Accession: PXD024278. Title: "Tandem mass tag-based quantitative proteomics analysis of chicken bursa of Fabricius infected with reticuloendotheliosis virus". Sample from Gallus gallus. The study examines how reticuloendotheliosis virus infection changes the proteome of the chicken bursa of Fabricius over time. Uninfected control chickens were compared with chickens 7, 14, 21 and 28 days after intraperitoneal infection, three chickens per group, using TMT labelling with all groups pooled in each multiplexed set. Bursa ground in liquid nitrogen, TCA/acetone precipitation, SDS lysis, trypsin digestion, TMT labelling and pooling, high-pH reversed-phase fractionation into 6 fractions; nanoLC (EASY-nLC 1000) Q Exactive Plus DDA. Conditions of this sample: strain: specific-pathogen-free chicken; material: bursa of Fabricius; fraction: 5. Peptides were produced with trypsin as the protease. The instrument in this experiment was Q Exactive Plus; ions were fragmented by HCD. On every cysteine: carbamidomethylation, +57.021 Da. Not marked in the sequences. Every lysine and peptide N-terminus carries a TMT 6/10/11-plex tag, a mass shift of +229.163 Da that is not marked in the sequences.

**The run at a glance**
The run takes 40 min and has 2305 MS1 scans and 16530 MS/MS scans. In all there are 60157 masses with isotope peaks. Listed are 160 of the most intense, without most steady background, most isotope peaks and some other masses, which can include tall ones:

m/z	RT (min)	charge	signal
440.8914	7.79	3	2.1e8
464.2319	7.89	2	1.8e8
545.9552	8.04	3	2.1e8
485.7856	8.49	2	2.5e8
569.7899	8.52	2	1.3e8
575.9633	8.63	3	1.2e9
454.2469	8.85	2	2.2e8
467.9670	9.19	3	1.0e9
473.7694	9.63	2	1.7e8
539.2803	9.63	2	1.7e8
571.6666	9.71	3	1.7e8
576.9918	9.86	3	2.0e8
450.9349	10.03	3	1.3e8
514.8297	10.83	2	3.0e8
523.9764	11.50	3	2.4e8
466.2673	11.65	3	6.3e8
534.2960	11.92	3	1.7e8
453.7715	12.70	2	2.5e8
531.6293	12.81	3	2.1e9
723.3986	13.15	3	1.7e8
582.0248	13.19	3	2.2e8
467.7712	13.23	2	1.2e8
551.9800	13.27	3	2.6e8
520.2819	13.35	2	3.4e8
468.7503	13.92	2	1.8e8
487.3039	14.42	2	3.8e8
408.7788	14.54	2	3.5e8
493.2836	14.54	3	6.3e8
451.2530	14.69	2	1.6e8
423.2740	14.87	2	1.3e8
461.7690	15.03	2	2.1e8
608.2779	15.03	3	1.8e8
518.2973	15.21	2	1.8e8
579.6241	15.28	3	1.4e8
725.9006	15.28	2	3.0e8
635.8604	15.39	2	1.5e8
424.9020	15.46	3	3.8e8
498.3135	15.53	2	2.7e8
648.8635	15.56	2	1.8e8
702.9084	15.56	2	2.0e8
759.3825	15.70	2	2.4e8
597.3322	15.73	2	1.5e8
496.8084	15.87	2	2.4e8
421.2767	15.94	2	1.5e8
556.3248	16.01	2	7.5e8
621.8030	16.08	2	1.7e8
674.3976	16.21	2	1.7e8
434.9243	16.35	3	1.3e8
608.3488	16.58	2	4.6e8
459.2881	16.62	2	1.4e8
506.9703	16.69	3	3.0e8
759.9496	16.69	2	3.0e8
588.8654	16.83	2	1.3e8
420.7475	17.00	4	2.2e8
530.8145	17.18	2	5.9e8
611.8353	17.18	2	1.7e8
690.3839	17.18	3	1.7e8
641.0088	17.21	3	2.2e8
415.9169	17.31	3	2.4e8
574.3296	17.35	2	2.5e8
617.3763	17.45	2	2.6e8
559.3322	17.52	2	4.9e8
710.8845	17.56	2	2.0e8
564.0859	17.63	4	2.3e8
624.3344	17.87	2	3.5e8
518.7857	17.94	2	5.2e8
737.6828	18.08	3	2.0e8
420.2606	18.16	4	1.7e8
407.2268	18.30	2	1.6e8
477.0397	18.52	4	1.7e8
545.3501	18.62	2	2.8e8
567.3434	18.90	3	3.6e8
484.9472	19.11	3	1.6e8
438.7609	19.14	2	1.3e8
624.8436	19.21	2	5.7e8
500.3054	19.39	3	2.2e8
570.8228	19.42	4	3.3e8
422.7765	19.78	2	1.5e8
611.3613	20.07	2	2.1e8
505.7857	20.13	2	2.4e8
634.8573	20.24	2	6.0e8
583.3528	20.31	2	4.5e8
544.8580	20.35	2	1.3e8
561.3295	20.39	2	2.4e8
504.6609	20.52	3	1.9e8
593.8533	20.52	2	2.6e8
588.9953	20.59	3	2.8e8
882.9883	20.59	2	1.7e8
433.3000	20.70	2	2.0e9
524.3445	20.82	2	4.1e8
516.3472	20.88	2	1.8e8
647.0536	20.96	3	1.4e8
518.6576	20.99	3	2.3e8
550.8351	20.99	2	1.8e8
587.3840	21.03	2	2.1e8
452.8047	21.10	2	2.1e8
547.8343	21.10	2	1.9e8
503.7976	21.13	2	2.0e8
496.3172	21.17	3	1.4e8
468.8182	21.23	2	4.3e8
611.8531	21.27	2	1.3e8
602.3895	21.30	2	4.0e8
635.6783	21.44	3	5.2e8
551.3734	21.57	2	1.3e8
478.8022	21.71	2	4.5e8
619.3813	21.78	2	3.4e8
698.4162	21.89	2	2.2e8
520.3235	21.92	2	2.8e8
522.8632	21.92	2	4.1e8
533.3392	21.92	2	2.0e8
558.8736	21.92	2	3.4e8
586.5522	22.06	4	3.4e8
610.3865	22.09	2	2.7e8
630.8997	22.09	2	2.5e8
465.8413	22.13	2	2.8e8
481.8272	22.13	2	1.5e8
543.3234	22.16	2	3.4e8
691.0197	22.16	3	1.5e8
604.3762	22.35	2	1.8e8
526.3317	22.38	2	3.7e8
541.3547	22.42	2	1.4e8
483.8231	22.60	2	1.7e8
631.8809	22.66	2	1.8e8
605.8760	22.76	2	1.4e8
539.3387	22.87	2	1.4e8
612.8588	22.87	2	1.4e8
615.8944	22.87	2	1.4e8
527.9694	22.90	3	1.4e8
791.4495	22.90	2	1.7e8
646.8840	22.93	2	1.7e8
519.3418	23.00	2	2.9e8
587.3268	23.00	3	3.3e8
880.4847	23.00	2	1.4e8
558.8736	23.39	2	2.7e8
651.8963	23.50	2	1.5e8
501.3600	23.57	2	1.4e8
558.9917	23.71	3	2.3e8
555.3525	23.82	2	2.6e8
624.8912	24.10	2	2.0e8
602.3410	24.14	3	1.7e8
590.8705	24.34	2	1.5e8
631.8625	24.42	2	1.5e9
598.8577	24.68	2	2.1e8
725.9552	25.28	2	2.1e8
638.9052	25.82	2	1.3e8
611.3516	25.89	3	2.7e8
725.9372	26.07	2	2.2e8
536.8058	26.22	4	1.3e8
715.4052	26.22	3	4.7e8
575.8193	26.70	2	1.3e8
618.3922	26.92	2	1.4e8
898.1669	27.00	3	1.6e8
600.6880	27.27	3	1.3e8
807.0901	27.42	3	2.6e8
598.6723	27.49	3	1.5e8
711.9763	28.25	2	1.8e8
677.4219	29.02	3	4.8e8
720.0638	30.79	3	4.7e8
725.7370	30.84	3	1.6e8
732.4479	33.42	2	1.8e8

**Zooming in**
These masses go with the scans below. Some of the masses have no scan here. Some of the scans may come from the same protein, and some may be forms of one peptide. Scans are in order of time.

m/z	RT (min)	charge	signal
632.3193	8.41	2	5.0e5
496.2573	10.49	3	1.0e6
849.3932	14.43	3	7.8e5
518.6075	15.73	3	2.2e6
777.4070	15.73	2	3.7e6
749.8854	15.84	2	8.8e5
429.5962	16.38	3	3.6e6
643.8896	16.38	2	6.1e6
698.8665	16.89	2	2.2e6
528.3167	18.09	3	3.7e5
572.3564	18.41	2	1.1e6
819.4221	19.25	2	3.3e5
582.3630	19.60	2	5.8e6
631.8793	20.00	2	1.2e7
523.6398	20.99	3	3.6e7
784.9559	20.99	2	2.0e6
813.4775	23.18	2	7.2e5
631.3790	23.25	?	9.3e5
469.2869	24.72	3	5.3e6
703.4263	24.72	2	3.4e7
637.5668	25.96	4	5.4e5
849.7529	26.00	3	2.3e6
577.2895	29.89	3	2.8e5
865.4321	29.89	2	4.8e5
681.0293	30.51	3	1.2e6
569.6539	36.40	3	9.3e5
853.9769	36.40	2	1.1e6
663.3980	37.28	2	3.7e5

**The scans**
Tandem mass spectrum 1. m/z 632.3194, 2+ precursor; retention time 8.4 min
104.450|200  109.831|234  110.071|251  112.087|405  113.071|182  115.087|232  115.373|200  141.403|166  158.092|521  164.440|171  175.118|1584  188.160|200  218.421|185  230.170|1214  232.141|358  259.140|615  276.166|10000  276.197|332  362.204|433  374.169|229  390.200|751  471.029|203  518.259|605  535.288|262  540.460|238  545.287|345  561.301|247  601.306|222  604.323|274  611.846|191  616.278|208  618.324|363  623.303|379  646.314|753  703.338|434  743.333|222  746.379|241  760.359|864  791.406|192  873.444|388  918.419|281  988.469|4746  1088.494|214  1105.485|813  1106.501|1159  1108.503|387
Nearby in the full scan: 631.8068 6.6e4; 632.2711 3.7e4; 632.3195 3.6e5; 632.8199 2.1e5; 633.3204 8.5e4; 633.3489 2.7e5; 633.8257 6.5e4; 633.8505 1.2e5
Annotation: immonium R-NH3 112.087, y_1-NH3 158.092, y_1 175.118, whole tag 230.170, y_2-NH3 259.140, y_2 276.166, a_1 362.204, y_3-NH3 374.169, b_1 390.200, b_2 518.259, y_5 561.301, y_6 618.324, b_3 646.314, b_4 703.338, b_5-NH3 743.333, y_7 746.379, b_5 760.359, b_6 873.444, b_7 988.469
First choice: CQQGGIDTR
P(correct): 99%
Alternatives: none in contention

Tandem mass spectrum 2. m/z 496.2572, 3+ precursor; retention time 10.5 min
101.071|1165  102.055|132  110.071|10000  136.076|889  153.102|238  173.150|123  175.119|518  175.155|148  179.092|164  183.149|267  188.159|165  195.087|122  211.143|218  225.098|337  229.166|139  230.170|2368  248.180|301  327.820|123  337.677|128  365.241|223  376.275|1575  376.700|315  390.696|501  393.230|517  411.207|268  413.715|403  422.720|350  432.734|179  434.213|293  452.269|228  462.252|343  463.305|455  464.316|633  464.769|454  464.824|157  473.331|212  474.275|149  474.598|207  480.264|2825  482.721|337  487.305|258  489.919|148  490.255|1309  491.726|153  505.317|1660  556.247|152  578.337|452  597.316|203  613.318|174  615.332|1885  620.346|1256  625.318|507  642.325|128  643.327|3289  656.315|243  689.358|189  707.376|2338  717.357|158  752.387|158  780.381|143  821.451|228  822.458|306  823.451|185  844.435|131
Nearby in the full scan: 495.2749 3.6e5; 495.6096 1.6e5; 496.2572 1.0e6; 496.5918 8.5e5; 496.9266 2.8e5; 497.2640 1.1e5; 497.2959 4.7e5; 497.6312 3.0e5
Annotation: immonium E 102.055, immonium H 110.071, immonium Y 136.076, HS internal 225.098, whole tag 230.170, a_1 365.241, y_1 376.275, b_4 2+ 390.696, b_1 393.230, y_5-H2O 2+ 413.715, y_5 2+ 422.720, b_5 2+ 434.213, a_2 452.269, b_2-H2O 462.252, b_2 480.264, b_6-H2O 2+ 482.721, y_2-H2O 487.305, precursor-H2O 3+ 490.255, b_6 2+ 491.726, y_2 505.317, b_7 2+ 556.247, a_3 615.332, y_3 620.346, b_3-H2O 625.318, b_3 643.327, y_4 707.376, a_4 752.387, b_4 780.381, y_5 844.435
First choice: YSYHSDEK
P(correct): 99%
Alternatives: none in contention

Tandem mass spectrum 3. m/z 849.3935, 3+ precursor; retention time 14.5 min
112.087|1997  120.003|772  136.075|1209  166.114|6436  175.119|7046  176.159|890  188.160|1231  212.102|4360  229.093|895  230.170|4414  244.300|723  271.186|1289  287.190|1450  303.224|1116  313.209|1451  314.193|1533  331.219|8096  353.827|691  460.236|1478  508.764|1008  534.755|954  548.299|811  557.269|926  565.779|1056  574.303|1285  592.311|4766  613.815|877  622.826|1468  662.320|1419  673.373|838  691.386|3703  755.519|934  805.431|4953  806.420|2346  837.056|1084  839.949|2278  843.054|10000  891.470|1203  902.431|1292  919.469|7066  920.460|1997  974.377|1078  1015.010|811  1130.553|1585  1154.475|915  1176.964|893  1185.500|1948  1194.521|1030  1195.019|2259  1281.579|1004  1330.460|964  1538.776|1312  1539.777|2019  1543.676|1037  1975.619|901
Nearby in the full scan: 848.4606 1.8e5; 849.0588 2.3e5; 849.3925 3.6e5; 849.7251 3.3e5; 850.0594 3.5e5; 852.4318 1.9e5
Annotation: immonium R-NH3 112.087, immonium Y 136.075, y_2 2+ 166.114, y_1 175.119, NP internal 212.102, NN internal 229.093, whole tag 230.170, a_1 303.224, y_2-H2O 313.209, y_2-NH3 314.193, b_1 331.219, b_4-H2O 574.303, b_4 592.311, b_5-H2O 673.373, b_5 691.386, b_6 805.431, precursor-H2O 3+ 843.054, a_7 891.470, b_7-NH3 902.431, b_7 919.469, b_9 1130.553
First choice: TSSSVNNPNLM(ox)YQEECDRR picked at isotope +1
P(correct): 90%
Alternatives: none in contention

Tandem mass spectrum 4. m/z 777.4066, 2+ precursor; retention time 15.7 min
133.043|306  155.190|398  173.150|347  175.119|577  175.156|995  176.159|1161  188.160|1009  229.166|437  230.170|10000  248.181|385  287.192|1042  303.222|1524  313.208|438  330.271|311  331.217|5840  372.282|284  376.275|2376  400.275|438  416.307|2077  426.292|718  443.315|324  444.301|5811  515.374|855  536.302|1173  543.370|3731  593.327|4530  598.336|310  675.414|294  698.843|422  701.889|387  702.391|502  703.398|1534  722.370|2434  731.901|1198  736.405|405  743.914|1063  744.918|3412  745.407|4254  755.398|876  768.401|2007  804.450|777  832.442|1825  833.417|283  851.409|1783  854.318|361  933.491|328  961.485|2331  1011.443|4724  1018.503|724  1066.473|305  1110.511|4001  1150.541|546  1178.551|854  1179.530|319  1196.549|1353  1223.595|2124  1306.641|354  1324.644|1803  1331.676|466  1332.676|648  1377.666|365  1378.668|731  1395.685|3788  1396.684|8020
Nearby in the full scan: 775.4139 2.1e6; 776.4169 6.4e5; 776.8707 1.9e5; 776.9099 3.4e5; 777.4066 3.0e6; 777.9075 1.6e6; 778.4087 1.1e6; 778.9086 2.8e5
Annotation: immonium C(cam) 133.043, whole tag 230.170, a_1 303.222, b_1 331.217, y_1 376.275, a_2 416.307, b_2-H2O 426.292, b_2 444.301, a_3 515.374, y_2 536.302, b_3 543.370, y_3 593.327, b_4 703.398, y_4 722.370, precursor-H2O 2+ 768.401, a_5 804.450, b_5 832.442, y_5 851.409, a_6 933.491, b_6 961.485, y_6 1011.443, b_7 1018.503, y_7 1110.511, y_8 1223.595
First choice: TIVCEEGCK
P(correct): 99%
Alternatives: none in contention

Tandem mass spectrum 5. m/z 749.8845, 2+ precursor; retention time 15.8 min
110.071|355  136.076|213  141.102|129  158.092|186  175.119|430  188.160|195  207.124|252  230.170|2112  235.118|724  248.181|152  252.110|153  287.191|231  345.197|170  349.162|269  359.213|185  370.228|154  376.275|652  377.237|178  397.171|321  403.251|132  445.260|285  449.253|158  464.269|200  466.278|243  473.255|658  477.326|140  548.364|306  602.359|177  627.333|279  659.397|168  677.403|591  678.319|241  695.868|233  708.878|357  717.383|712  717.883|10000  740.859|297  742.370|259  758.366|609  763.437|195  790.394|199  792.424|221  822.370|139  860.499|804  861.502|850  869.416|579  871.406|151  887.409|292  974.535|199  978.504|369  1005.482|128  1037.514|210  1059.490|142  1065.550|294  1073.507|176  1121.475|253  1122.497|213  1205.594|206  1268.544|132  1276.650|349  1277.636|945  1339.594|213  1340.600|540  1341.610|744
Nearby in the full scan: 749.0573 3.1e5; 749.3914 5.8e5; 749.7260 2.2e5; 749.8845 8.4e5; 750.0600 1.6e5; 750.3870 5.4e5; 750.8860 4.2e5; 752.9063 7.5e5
Annotation: whole tag 230.170, b_1 287.191, b_2-CH4SO 370.228, y_1 376.275, y_2 477.326, y_3 548.364, y_4-H2O 659.397, y_4 677.403, precursor-CH4SO 2+ 717.883, b_5-CH4SO 758.366, y_5 792.424, b_5 822.370, b_6-CH4SO 887.409, y_6 978.504, b_8-CH4SO 1059.490, y_7 1065.550
First choice: GM(ox)SWDEATK
P(correct): 90%
Alternatives: none in contention

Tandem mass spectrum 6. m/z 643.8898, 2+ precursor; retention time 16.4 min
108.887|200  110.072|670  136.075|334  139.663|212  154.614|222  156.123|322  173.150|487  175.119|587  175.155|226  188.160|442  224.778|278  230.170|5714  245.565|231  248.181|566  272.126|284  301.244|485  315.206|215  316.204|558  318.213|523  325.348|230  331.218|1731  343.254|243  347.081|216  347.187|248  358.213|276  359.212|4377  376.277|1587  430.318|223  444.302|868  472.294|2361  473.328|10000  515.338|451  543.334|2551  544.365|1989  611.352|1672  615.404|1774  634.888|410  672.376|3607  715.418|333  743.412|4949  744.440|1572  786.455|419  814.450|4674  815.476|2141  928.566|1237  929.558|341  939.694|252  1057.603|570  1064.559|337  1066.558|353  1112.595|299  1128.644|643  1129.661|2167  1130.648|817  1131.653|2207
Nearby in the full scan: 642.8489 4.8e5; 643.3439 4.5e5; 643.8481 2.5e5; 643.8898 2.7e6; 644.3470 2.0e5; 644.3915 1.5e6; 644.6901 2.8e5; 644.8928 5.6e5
Annotation: whole tag 230.170, AEA internal 272.126, a_1 331.218, b_1 359.212, y_1 376.277, a_2 444.302, b_2 472.294, y_2 473.328, a_3 515.338, b_3 543.334, y_3 544.365, y_4 615.404, precursor-H2O 2+ 634.888, b_4 672.376, a_5 715.418, b_5 743.412, y_5 744.440, a_6 786.455, b_6 814.450, y_6 815.476, y_7 928.566
First choice: ELAEAAPK
P(correct): 99%
Alternatives: none in contention

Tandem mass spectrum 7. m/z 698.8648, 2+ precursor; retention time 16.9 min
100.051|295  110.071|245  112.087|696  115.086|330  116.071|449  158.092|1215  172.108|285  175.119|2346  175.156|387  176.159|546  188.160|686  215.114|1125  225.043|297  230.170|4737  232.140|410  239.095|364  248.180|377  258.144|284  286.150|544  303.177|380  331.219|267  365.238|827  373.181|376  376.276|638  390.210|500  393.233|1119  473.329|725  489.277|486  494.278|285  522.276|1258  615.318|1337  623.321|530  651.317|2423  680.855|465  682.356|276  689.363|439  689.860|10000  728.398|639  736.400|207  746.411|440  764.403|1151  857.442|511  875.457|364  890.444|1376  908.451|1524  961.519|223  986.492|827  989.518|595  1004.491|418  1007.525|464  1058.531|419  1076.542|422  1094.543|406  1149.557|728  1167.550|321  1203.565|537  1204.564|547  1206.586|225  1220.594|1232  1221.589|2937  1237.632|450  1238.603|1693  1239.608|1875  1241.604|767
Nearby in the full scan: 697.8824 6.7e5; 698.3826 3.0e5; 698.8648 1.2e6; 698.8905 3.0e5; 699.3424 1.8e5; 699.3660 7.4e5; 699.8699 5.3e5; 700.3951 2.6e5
Annotation: immonium R-NH3 112.087, y_1-NH3 158.092, y_1 175.119, y_2-NH3 215.114, whole tag 230.170, y_2 232.140, y_3-NH3 286.150, y_3 303.177, a_1 365.238, b_1 393.233, a_2 494.278, b_2 522.276, y_6-H2O 615.318, a_3 623.321, b_3 651.317, precursor-H2O 2+ 689.860, y_7-H2O 728.398, y_7 746.411, b_4 764.403, y_8-H2O 857.442, y_8 875.457, y_9-H2O 986.492, y_9 1004.491, b_7-H2O 1076.542
First choice: YEELQTTAGR
P(correct): 99%
Alternatives: none in contention

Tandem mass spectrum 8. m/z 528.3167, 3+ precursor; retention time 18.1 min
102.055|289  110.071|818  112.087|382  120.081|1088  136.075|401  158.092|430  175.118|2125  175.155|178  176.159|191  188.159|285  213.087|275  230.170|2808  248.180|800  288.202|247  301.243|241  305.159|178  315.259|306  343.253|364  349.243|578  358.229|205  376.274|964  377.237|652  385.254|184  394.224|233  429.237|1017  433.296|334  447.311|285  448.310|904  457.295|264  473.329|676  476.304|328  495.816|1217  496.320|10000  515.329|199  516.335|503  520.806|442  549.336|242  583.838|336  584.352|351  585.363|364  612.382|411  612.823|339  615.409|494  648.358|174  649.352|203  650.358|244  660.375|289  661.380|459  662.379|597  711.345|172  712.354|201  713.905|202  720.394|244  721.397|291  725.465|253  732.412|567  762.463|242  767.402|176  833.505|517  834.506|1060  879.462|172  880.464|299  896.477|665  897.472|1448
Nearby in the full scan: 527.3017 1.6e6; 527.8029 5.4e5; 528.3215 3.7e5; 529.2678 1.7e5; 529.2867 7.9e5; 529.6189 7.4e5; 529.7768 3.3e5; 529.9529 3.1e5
Annotation: immonium E 102.055, immonium R-NH3 112.087, y_1-NH3 158.092, y_1 175.118, whole tag 230.170, a_1 301.243, b_5 2+ 429.237, y_4 515.329, y_4 M+1 516.335, b_8 2+ 583.838, y_5 612.382, y_6 725.465
First choice: VRQEDIPVLQR picked at isotope +1
P(correct): 60%
Alternatives: none in contention

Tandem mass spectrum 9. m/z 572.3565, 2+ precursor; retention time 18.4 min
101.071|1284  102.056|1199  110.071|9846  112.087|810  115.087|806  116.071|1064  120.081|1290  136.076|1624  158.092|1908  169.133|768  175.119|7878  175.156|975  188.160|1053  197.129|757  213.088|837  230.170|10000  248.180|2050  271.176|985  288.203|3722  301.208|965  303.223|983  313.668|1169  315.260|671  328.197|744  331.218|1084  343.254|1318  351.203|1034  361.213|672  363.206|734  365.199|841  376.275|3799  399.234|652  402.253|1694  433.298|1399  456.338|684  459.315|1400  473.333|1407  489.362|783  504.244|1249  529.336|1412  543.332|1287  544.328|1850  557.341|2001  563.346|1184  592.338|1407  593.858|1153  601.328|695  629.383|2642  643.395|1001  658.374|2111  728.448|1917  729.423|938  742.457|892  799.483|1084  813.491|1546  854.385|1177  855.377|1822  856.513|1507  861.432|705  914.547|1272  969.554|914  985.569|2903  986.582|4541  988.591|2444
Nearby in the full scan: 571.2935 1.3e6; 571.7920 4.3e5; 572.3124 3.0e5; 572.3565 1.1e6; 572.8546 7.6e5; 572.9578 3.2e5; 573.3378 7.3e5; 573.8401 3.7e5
Annotation: immonium R-NH3 112.087, y_1-NH3 158.092, y_1 175.119, whole tag 230.170, y_2-NH3 271.176, y_2 288.203, a_1 303.223, y_3-NH3 328.197, b_1 331.218, y_4-NH3 399.234, b_2 402.253, a_3 473.333, precursor-H2O 2+ 563.346, b_5 629.383, y_7 643.395, b_6 728.448, y_8 742.457, b_7 799.483, y_9 813.491, b_8 856.513
First choice: TAVGAVAGLR
P(correct): 99%
Alternatives: none in contention

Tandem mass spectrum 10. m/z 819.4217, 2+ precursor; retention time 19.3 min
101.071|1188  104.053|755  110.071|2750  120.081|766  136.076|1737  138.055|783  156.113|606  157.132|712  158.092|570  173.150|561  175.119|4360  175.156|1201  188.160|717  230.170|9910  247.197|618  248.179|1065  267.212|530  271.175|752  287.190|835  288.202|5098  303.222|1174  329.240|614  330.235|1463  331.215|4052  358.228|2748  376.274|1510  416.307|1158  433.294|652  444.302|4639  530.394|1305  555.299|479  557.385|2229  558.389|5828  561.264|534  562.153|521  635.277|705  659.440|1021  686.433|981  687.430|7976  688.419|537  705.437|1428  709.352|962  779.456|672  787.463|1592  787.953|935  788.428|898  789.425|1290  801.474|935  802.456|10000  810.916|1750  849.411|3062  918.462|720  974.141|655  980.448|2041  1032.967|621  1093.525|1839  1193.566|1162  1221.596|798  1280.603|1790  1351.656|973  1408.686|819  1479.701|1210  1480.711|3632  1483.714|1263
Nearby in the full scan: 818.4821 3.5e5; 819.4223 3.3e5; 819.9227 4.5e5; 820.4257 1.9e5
Annotation: immonium Q 101.071, immonium M 104.053, y_1-NH3 158.092, y_1 175.119, whole tag 230.170, y_2-NH3 271.175, y_2 288.202, a_1 330.235, b_1 358.228, y_6 789.425, precursor-NH3 2+ 810.916, b_6 849.411, y_7 918.462, b_7 980.448, b_8 1093.525, y_10 1193.566, b_9 1221.596, y_11 1280.603
First choice: QSSSTEMLQEIR
P(correct): 99%
Alternatives: none in contention

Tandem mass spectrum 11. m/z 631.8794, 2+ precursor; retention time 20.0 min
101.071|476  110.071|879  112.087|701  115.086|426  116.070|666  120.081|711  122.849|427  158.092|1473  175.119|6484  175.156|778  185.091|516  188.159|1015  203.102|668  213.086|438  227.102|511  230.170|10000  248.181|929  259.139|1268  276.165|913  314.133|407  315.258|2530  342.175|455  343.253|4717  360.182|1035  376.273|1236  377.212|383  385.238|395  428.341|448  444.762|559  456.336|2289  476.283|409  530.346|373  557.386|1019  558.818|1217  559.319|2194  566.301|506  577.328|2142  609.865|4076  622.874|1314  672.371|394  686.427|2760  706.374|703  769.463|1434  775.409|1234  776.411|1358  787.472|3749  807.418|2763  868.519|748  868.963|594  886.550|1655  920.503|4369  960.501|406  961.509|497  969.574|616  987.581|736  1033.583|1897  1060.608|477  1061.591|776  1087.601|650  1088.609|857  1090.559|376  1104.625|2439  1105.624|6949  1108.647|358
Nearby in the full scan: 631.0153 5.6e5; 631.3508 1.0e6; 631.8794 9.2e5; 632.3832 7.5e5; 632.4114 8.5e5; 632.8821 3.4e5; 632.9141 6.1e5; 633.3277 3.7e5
Annotation: immonium R-NH3 112.087, y_1-NH3 158.092, y_1 175.119, TT-H2O internal 185.091, TT internal 203.102, whole tag 230.170, y_2-NH3 259.139, y_2 276.165, a_1 315.258, b_1 343.253, y_3-NH3 360.182, y_3 377.212, a_2 428.341, b_2 456.336, y_4 476.283, b_3 557.386, y_5-H2O 559.319, y_5 577.328, precursor-H2O 2+ 622.874, b_4 686.427, y_6 706.374, b_5-H2O 769.463, b_5 787.472, y_7 807.418, b_6 886.550, y_8 920.503, b_7-H2O 969.574, b_7 987.581
First choice: LITETVTTR
P(correct): 99%
Alternatives: none in contention

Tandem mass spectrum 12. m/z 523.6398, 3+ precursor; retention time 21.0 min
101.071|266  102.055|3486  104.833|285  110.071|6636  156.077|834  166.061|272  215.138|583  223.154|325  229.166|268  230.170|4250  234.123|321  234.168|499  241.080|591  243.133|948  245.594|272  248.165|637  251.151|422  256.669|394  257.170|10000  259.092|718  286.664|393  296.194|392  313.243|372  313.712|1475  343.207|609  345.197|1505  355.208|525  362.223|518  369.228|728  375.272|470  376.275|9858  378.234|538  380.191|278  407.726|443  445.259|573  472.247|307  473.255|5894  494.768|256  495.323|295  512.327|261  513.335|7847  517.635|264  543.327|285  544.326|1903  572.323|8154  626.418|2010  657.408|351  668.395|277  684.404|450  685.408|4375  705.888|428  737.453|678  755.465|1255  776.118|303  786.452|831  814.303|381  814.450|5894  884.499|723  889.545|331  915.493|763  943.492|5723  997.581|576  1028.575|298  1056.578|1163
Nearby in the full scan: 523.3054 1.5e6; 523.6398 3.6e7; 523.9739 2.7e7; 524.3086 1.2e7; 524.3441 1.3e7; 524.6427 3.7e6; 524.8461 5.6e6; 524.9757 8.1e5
Annotation: immonium Q 101.071, immonium E 102.055, immonium H 110.071, LE-CO internal 215.138, LH-CO internal 223.154, whole tag 230.170, EE-H2O internal 241.080, LE internal 243.133, LH internal 251.151, y_2 2+ 257.170, EE internal 259.092, y_3 2+ 313.712, b_1 345.197, y_4-H2O 2+ 369.228, y_1 376.275, y_4 2+ 378.234, ELH internal 380.191, a_2 445.259, b_2 473.255, y_2-H2O 495.323, y_2 513.335, precursor-H2O 3+ 517.635, a_3 544.326, b_3 572.323, y_3 626.418, a_4 657.408, b_4 685.408, y_4-H2O 737.453, y_4 755.465, a_5 786.452, b_5 814.450, y_5 884.499, a_6 915.493, b_6 943.492, y_6 997.581, a_7 1028.575, b_7 1056.578
First choice: DQVLEELHK
P(correct): 99%
Alternatives: none in contention

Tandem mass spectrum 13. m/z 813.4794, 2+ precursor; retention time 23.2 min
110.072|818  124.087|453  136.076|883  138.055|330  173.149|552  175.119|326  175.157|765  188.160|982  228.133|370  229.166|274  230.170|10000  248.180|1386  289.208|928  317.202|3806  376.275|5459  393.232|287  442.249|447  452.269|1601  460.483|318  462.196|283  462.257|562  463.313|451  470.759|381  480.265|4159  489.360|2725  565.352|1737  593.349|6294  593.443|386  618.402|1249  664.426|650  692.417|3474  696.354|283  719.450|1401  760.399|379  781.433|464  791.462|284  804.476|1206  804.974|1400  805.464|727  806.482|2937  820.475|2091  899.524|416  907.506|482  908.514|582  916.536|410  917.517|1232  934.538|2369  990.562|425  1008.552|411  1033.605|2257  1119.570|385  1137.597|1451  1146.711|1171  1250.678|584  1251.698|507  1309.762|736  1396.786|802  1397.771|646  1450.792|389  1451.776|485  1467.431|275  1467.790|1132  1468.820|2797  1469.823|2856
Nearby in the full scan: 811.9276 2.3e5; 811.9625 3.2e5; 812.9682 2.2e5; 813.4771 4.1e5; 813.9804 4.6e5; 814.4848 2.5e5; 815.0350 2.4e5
Annotation: immonium Y 136.076, VQ internal 228.133, whole tag 230.170, a_1 289.208, b_1 317.202, y_1 376.275, a_2 452.269, b_2-H2O 462.257, b_2 480.265, y_2 489.360, a_3 565.352, b_3 593.349, y_3 618.402, a_4 664.426, b_4 692.417, y_4 719.450, precursor-H2O 2+ 804.476, precursor-H2O 2+ M+1 804.974, y_5 806.482, b_5 820.475, b_6 907.506, y_6-H2O 916.536, y_6-NH3 917.517, y_6 934.538, b_7 1008.552, y_7 1033.605, b_8 1137.597, b_9 1250.678, y_9 1309.762
First choice: SYLVQSTELK
P(correct): 99%
Alternatives: none in contention

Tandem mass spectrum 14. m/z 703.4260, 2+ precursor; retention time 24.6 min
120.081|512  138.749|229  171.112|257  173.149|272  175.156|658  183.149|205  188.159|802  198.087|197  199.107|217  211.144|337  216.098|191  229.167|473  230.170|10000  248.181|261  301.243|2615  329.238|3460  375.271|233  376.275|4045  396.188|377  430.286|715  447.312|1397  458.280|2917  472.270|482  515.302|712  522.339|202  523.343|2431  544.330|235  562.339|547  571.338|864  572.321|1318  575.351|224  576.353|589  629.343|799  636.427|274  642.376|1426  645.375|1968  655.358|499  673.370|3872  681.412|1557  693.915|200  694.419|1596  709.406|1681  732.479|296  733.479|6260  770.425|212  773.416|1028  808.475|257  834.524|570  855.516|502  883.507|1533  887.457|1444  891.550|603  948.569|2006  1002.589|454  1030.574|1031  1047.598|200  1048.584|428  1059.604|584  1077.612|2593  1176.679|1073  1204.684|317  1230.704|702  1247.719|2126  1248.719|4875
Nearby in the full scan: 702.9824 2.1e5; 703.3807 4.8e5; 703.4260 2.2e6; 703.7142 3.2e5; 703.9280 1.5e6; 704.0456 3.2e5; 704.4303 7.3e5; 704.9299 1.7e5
Annotation: immonium F 120.081, TP-CO internal 171.112, PL-CO internal 183.149, GGT-H2O internal 198.087, TP internal 199.107, PL internal 211.144, GGT internal 216.098, whole tag 230.170, a_1 301.243, b_1 329.238, y_1 376.275, a_2 430.286, b_2 458.280, b_3 515.302, y_2 523.343, a_4 544.330, b_4 572.321, y_3 636.427, a_5 645.375, b_5-H2O 655.358, b_5 673.370, precursor-H2O 2+ 694.419, y_4 733.479, b_6 770.425, y_5 834.524, a_7 855.516, b_7 883.507, y_6 891.550, y_7 948.569, b_8 1030.574, y_8-H2O 1059.604, y_8 1077.612
First choice: VEGGTPLFK
P(correct): 99%
Alternatives: none in contention

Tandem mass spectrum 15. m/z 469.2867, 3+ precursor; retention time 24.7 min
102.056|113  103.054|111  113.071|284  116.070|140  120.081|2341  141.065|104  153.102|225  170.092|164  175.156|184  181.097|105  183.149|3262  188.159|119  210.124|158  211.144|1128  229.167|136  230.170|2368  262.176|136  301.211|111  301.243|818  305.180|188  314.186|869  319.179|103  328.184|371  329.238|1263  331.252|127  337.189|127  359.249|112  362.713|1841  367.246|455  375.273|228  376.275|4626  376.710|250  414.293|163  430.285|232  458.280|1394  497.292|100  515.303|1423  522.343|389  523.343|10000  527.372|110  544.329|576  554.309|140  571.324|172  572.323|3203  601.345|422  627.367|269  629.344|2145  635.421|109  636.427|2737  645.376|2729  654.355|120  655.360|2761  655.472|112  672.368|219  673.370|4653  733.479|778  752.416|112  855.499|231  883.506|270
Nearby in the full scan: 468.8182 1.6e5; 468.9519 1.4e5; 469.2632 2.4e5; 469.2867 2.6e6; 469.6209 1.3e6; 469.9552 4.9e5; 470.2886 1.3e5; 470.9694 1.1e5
Same neutral mass as scan 14, at another charge and at about the same time. Shared peaks include that scan's b_3, b_4, b_5, b_7, y_1, y_2, y_3 and y_4.
Annotation: immonium E 102.056, immonium F 120.081, PL-CO internal 183.149, PL internal 211.144, whole tag 230.170, y_2 2+ 262.176, a_1 301.243, b_1 329.238, y_1-NH3 359.249, y_4 2+ 367.246, y_1 376.275, a_2 430.285, b_2 458.280, b_3-H2O 497.292, b_3 515.303, y_2 523.343, a_4 544.329, b_4-H2O 554.309, b_4 572.323, y_3 636.427, a_5 645.376, b_5-H2O 655.360, b_5 673.370, y_4 733.479, b_6-H2O 752.416, b_7 883.506
First choice: VEGGTPLFK
P(correct): 99%
Alternatives: none in contention

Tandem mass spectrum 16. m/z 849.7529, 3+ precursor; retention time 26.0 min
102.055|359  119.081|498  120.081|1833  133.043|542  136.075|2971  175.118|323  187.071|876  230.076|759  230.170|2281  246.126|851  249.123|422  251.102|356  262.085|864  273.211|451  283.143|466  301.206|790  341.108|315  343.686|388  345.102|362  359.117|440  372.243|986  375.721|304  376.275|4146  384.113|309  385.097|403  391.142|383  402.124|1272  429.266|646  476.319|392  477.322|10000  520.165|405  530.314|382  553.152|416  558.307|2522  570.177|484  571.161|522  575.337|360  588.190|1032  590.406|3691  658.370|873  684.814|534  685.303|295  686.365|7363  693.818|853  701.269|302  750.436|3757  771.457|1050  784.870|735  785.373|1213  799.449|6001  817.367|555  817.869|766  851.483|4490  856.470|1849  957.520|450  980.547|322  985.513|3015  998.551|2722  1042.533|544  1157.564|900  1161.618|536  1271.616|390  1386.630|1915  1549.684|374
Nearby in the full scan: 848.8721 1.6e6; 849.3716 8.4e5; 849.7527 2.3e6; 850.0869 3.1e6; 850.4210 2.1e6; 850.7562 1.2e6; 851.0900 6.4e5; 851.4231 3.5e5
Annotation: immonium E 102.055, immonium F 120.081, immonium C(cam) 133.043, immonium Y 136.075, GE internal 187.071, DN internal 230.076, whole tag 230.170, FT internal 249.123, TC internal 262.085, a_1 273.211, b_1 301.206, DND internal 345.102, GEGD internal 359.117, b_2 372.243, y_4 2+ 375.721, y_1 376.275, GDND internal 402.124, b_3 429.266, y_2 477.322, a_4 530.314, b_4 558.307, y_3 590.406, a_5 658.370, b_5 686.365, y_4 750.436, a_6 771.457, b_6 799.449, y_5 851.483, b_7 856.470, a_8 957.520, y_6-H2O 980.547, b_8 985.513, y_6 998.551, b_9 1042.533, b_10 1157.564, y_7 1161.618, b_12 1386.630, b_13 1549.684
First choice: AAGEQIGEGDNDYFTCITK
P(correct): 99%
Alternatives: none in contention

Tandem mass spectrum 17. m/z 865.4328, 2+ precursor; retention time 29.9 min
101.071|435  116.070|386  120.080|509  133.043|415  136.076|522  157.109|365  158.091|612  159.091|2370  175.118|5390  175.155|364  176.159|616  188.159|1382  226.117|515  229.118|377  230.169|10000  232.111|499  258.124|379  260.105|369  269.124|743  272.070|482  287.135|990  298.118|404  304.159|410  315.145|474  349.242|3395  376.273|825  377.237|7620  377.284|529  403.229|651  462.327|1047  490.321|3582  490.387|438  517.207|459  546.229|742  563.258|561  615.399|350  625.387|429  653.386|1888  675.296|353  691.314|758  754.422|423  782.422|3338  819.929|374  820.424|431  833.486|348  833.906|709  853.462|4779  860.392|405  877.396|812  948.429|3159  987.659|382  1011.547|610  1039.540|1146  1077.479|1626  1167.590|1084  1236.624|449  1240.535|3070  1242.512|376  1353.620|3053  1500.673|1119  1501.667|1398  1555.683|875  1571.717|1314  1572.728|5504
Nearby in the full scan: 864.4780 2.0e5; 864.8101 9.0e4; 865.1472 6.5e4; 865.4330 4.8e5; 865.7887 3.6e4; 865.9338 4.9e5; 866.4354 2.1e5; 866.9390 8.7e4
Annotation: immonium Q 101.071, immonium F 120.080, immonium C(cam) 133.043, immonium Y 136.076, y_1-H2O 157.109, y_1-NH3 158.091, immonium W 159.091, y_1 175.118, VE internal 229.118, whole tag 230.169, CV-CO internal 232.111, AW internal 258.124, CV internal 260.105, y_2-NH3 287.135, y_2 304.159, WQ internal 315.145, a_1 349.242, b_1 377.237, y_3 403.229, a_2 462.327, b_2 490.321, QCVE internal 517.207, y_4-NH3 546.229, y_4 563.258, a_3 625.387, b_3 653.386, y_5 691.314, b_4 782.422, b_5 853.462, y_6 877.396, y_7 948.429, a_6 1011.547, b_6 1039.540, y_8 1077.479, b_7 1167.590, y_9 1240.535, y_10 1353.620
First choice: FIYEAWQCVER
P(correct): 99%
Alternatives: none in contention

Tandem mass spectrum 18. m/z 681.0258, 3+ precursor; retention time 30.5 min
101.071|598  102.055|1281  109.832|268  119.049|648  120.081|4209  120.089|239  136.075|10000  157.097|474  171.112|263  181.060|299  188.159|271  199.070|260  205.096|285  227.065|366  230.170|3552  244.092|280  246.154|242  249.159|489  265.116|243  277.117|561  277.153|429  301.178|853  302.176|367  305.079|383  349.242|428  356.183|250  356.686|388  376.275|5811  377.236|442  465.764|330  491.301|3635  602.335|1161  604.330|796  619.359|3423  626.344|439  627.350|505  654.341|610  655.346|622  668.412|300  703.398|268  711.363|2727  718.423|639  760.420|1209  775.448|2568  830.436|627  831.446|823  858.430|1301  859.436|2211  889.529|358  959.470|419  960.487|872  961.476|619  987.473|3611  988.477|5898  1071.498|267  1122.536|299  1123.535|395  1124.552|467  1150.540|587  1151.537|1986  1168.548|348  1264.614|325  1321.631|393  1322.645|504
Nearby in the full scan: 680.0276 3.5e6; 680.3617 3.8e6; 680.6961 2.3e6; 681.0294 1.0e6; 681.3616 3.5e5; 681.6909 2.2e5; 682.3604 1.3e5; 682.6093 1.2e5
Annotation: immonium Q 101.071, immonium E 102.055, immonium F 120.081, immonium Y 136.075, whole tag 230.170, b_3 604.330, b_4 703.398, b_5 760.420, y_8 1071.498, y_9-H2O 1150.540, y_9-NH3 1151.537, y_9 1168.548, y_10-NH3 1264.614, y_11-NH3 1321.631, y_11-NH3 M+1 1322.645
First choice: TCLVGLPSYQLEEFR
P(correct): 90%
Alternatives: none in contention

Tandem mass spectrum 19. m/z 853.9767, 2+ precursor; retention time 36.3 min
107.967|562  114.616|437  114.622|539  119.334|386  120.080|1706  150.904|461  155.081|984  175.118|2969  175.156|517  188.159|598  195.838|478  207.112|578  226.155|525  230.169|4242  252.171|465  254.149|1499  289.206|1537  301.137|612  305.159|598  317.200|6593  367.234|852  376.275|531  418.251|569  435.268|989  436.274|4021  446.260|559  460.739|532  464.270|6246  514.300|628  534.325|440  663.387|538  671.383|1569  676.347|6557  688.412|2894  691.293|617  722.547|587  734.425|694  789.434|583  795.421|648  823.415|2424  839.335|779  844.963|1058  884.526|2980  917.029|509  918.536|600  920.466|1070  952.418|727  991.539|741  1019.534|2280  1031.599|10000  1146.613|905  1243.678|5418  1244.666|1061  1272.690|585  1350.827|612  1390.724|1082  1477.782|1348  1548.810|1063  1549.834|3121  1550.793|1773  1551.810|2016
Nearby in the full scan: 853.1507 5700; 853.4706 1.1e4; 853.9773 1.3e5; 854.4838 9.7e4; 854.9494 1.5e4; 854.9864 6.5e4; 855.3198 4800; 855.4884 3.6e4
Annotation: immonium F 120.080, PG internal 155.081, y_1 175.118, whole tag 230.169, VPG internal 254.149, a_1 289.206, y_2-NH3 305.159, b_1 317.200, PGVL internal 367.234, y_3 435.268, a_2 436.274, b_2-H2O 446.260, b_2 464.270, PGVLF internal 514.300, y_6-NH3 671.383, b_4 676.347, y_6 688.412, a_5 795.421, b_5 823.415, precursor-H2O 2+ 844.963, y_8 884.526, b_6 920.466, a_7 991.539, b_7 1019.534, y_9 1031.599, y_11 1243.678
First choice: SFPDFPVPGVLFR
P(correct): 99%
Alternatives: none in contention

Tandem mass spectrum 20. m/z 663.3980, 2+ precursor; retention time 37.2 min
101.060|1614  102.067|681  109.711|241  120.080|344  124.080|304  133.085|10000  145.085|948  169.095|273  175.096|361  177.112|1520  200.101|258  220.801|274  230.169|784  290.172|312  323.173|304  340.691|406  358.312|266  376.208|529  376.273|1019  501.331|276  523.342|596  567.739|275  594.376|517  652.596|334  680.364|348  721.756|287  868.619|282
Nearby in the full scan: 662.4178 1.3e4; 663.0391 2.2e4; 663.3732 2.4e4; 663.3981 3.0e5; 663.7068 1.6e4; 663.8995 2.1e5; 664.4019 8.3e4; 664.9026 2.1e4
Annotation: no ion series assigned
First choice: not identified

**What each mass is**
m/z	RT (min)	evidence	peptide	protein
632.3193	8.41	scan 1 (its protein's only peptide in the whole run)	CQQGGIDTR	Cullin 7 (A0A8V0Z6K2) (rests on one peptide)
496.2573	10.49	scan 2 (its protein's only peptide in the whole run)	YSYHSDEK	PDXDC1 (rests on one peptide)
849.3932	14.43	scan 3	TSSSVNNPNLM(ox)YQEECDRR picked at isotope +1	DDX17
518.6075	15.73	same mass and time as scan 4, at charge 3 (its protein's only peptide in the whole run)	TIVCEEGCK	SMPDL3A (rests on one peptide)
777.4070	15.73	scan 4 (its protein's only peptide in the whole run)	TIVCEEGCK	SMPDL3A (rests on one peptide)
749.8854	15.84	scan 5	GM(ox)SWDEATK	SBNO1
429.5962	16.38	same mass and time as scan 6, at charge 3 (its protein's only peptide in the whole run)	ELAEAAPK	RDH10 (rests on one peptide)
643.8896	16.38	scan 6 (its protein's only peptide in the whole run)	ELAEAAPK	RDH10 (rests on one peptide)
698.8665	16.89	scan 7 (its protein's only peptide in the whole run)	YEELQTTAGR	a variant or close relative of KRT75L1 (rests on one peptide)
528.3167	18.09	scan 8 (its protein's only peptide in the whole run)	VRQEDIPVLQR picked at isotope +1 (uncertain)	STX17, if the peptide is right (rests on one peptide)
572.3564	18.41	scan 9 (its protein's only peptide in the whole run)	TAVGAVAGLR	AP4B1 (rests on one peptide)
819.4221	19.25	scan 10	QSSSTEMLQEIR	RIN3
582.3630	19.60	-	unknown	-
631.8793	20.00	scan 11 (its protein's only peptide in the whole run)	LITETVTTR	COL17A1 (rests on one peptide)
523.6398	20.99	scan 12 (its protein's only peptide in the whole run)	DQVLEELHK	TPM1 (rests on one peptide)
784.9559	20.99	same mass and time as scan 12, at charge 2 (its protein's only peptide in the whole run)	DQVLEELHK	TPM1 (rests on one peptide)
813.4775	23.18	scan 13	SYLVQSTELK	RIN3
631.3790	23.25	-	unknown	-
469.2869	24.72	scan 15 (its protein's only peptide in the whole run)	VEGGTPLFK	DLST (rests on one peptide)
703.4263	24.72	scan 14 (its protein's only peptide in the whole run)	VEGGTPLFK	DLST (rests on one peptide)
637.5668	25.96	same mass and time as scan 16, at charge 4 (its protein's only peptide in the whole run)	AAGEQIGEGDNDYFTCITK	DNAJC2 (rests on one peptide)
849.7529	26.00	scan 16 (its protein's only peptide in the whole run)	AAGEQIGEGDNDYFTCITK	DNAJC2 (rests on one peptide)
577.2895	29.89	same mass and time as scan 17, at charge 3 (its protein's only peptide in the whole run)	FIYEAWQCVER	MCRIP1 (rests on one peptide)
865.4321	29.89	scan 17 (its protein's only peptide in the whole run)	FIYEAWQCVER	MCRIP1 (rests on one peptide)
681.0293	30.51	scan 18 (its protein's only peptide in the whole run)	TCLVGLPSYQLEEFR	BTRC (rests on one peptide)
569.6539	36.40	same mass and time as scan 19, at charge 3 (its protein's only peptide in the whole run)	SFPDFPVPGVLFR	APRT (rests on one peptide)
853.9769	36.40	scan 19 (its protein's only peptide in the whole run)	SFPDFPVPGVLFR	APRT (rests on one peptide)
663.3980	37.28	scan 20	unknown	-

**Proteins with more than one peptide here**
- Scans 10 and 13: 2 peptides of Ras and Rab interactor 3 (RIN3, A0A8V0YYW2). These scans cover residues 638-649 and 657-666 of its 983 residues.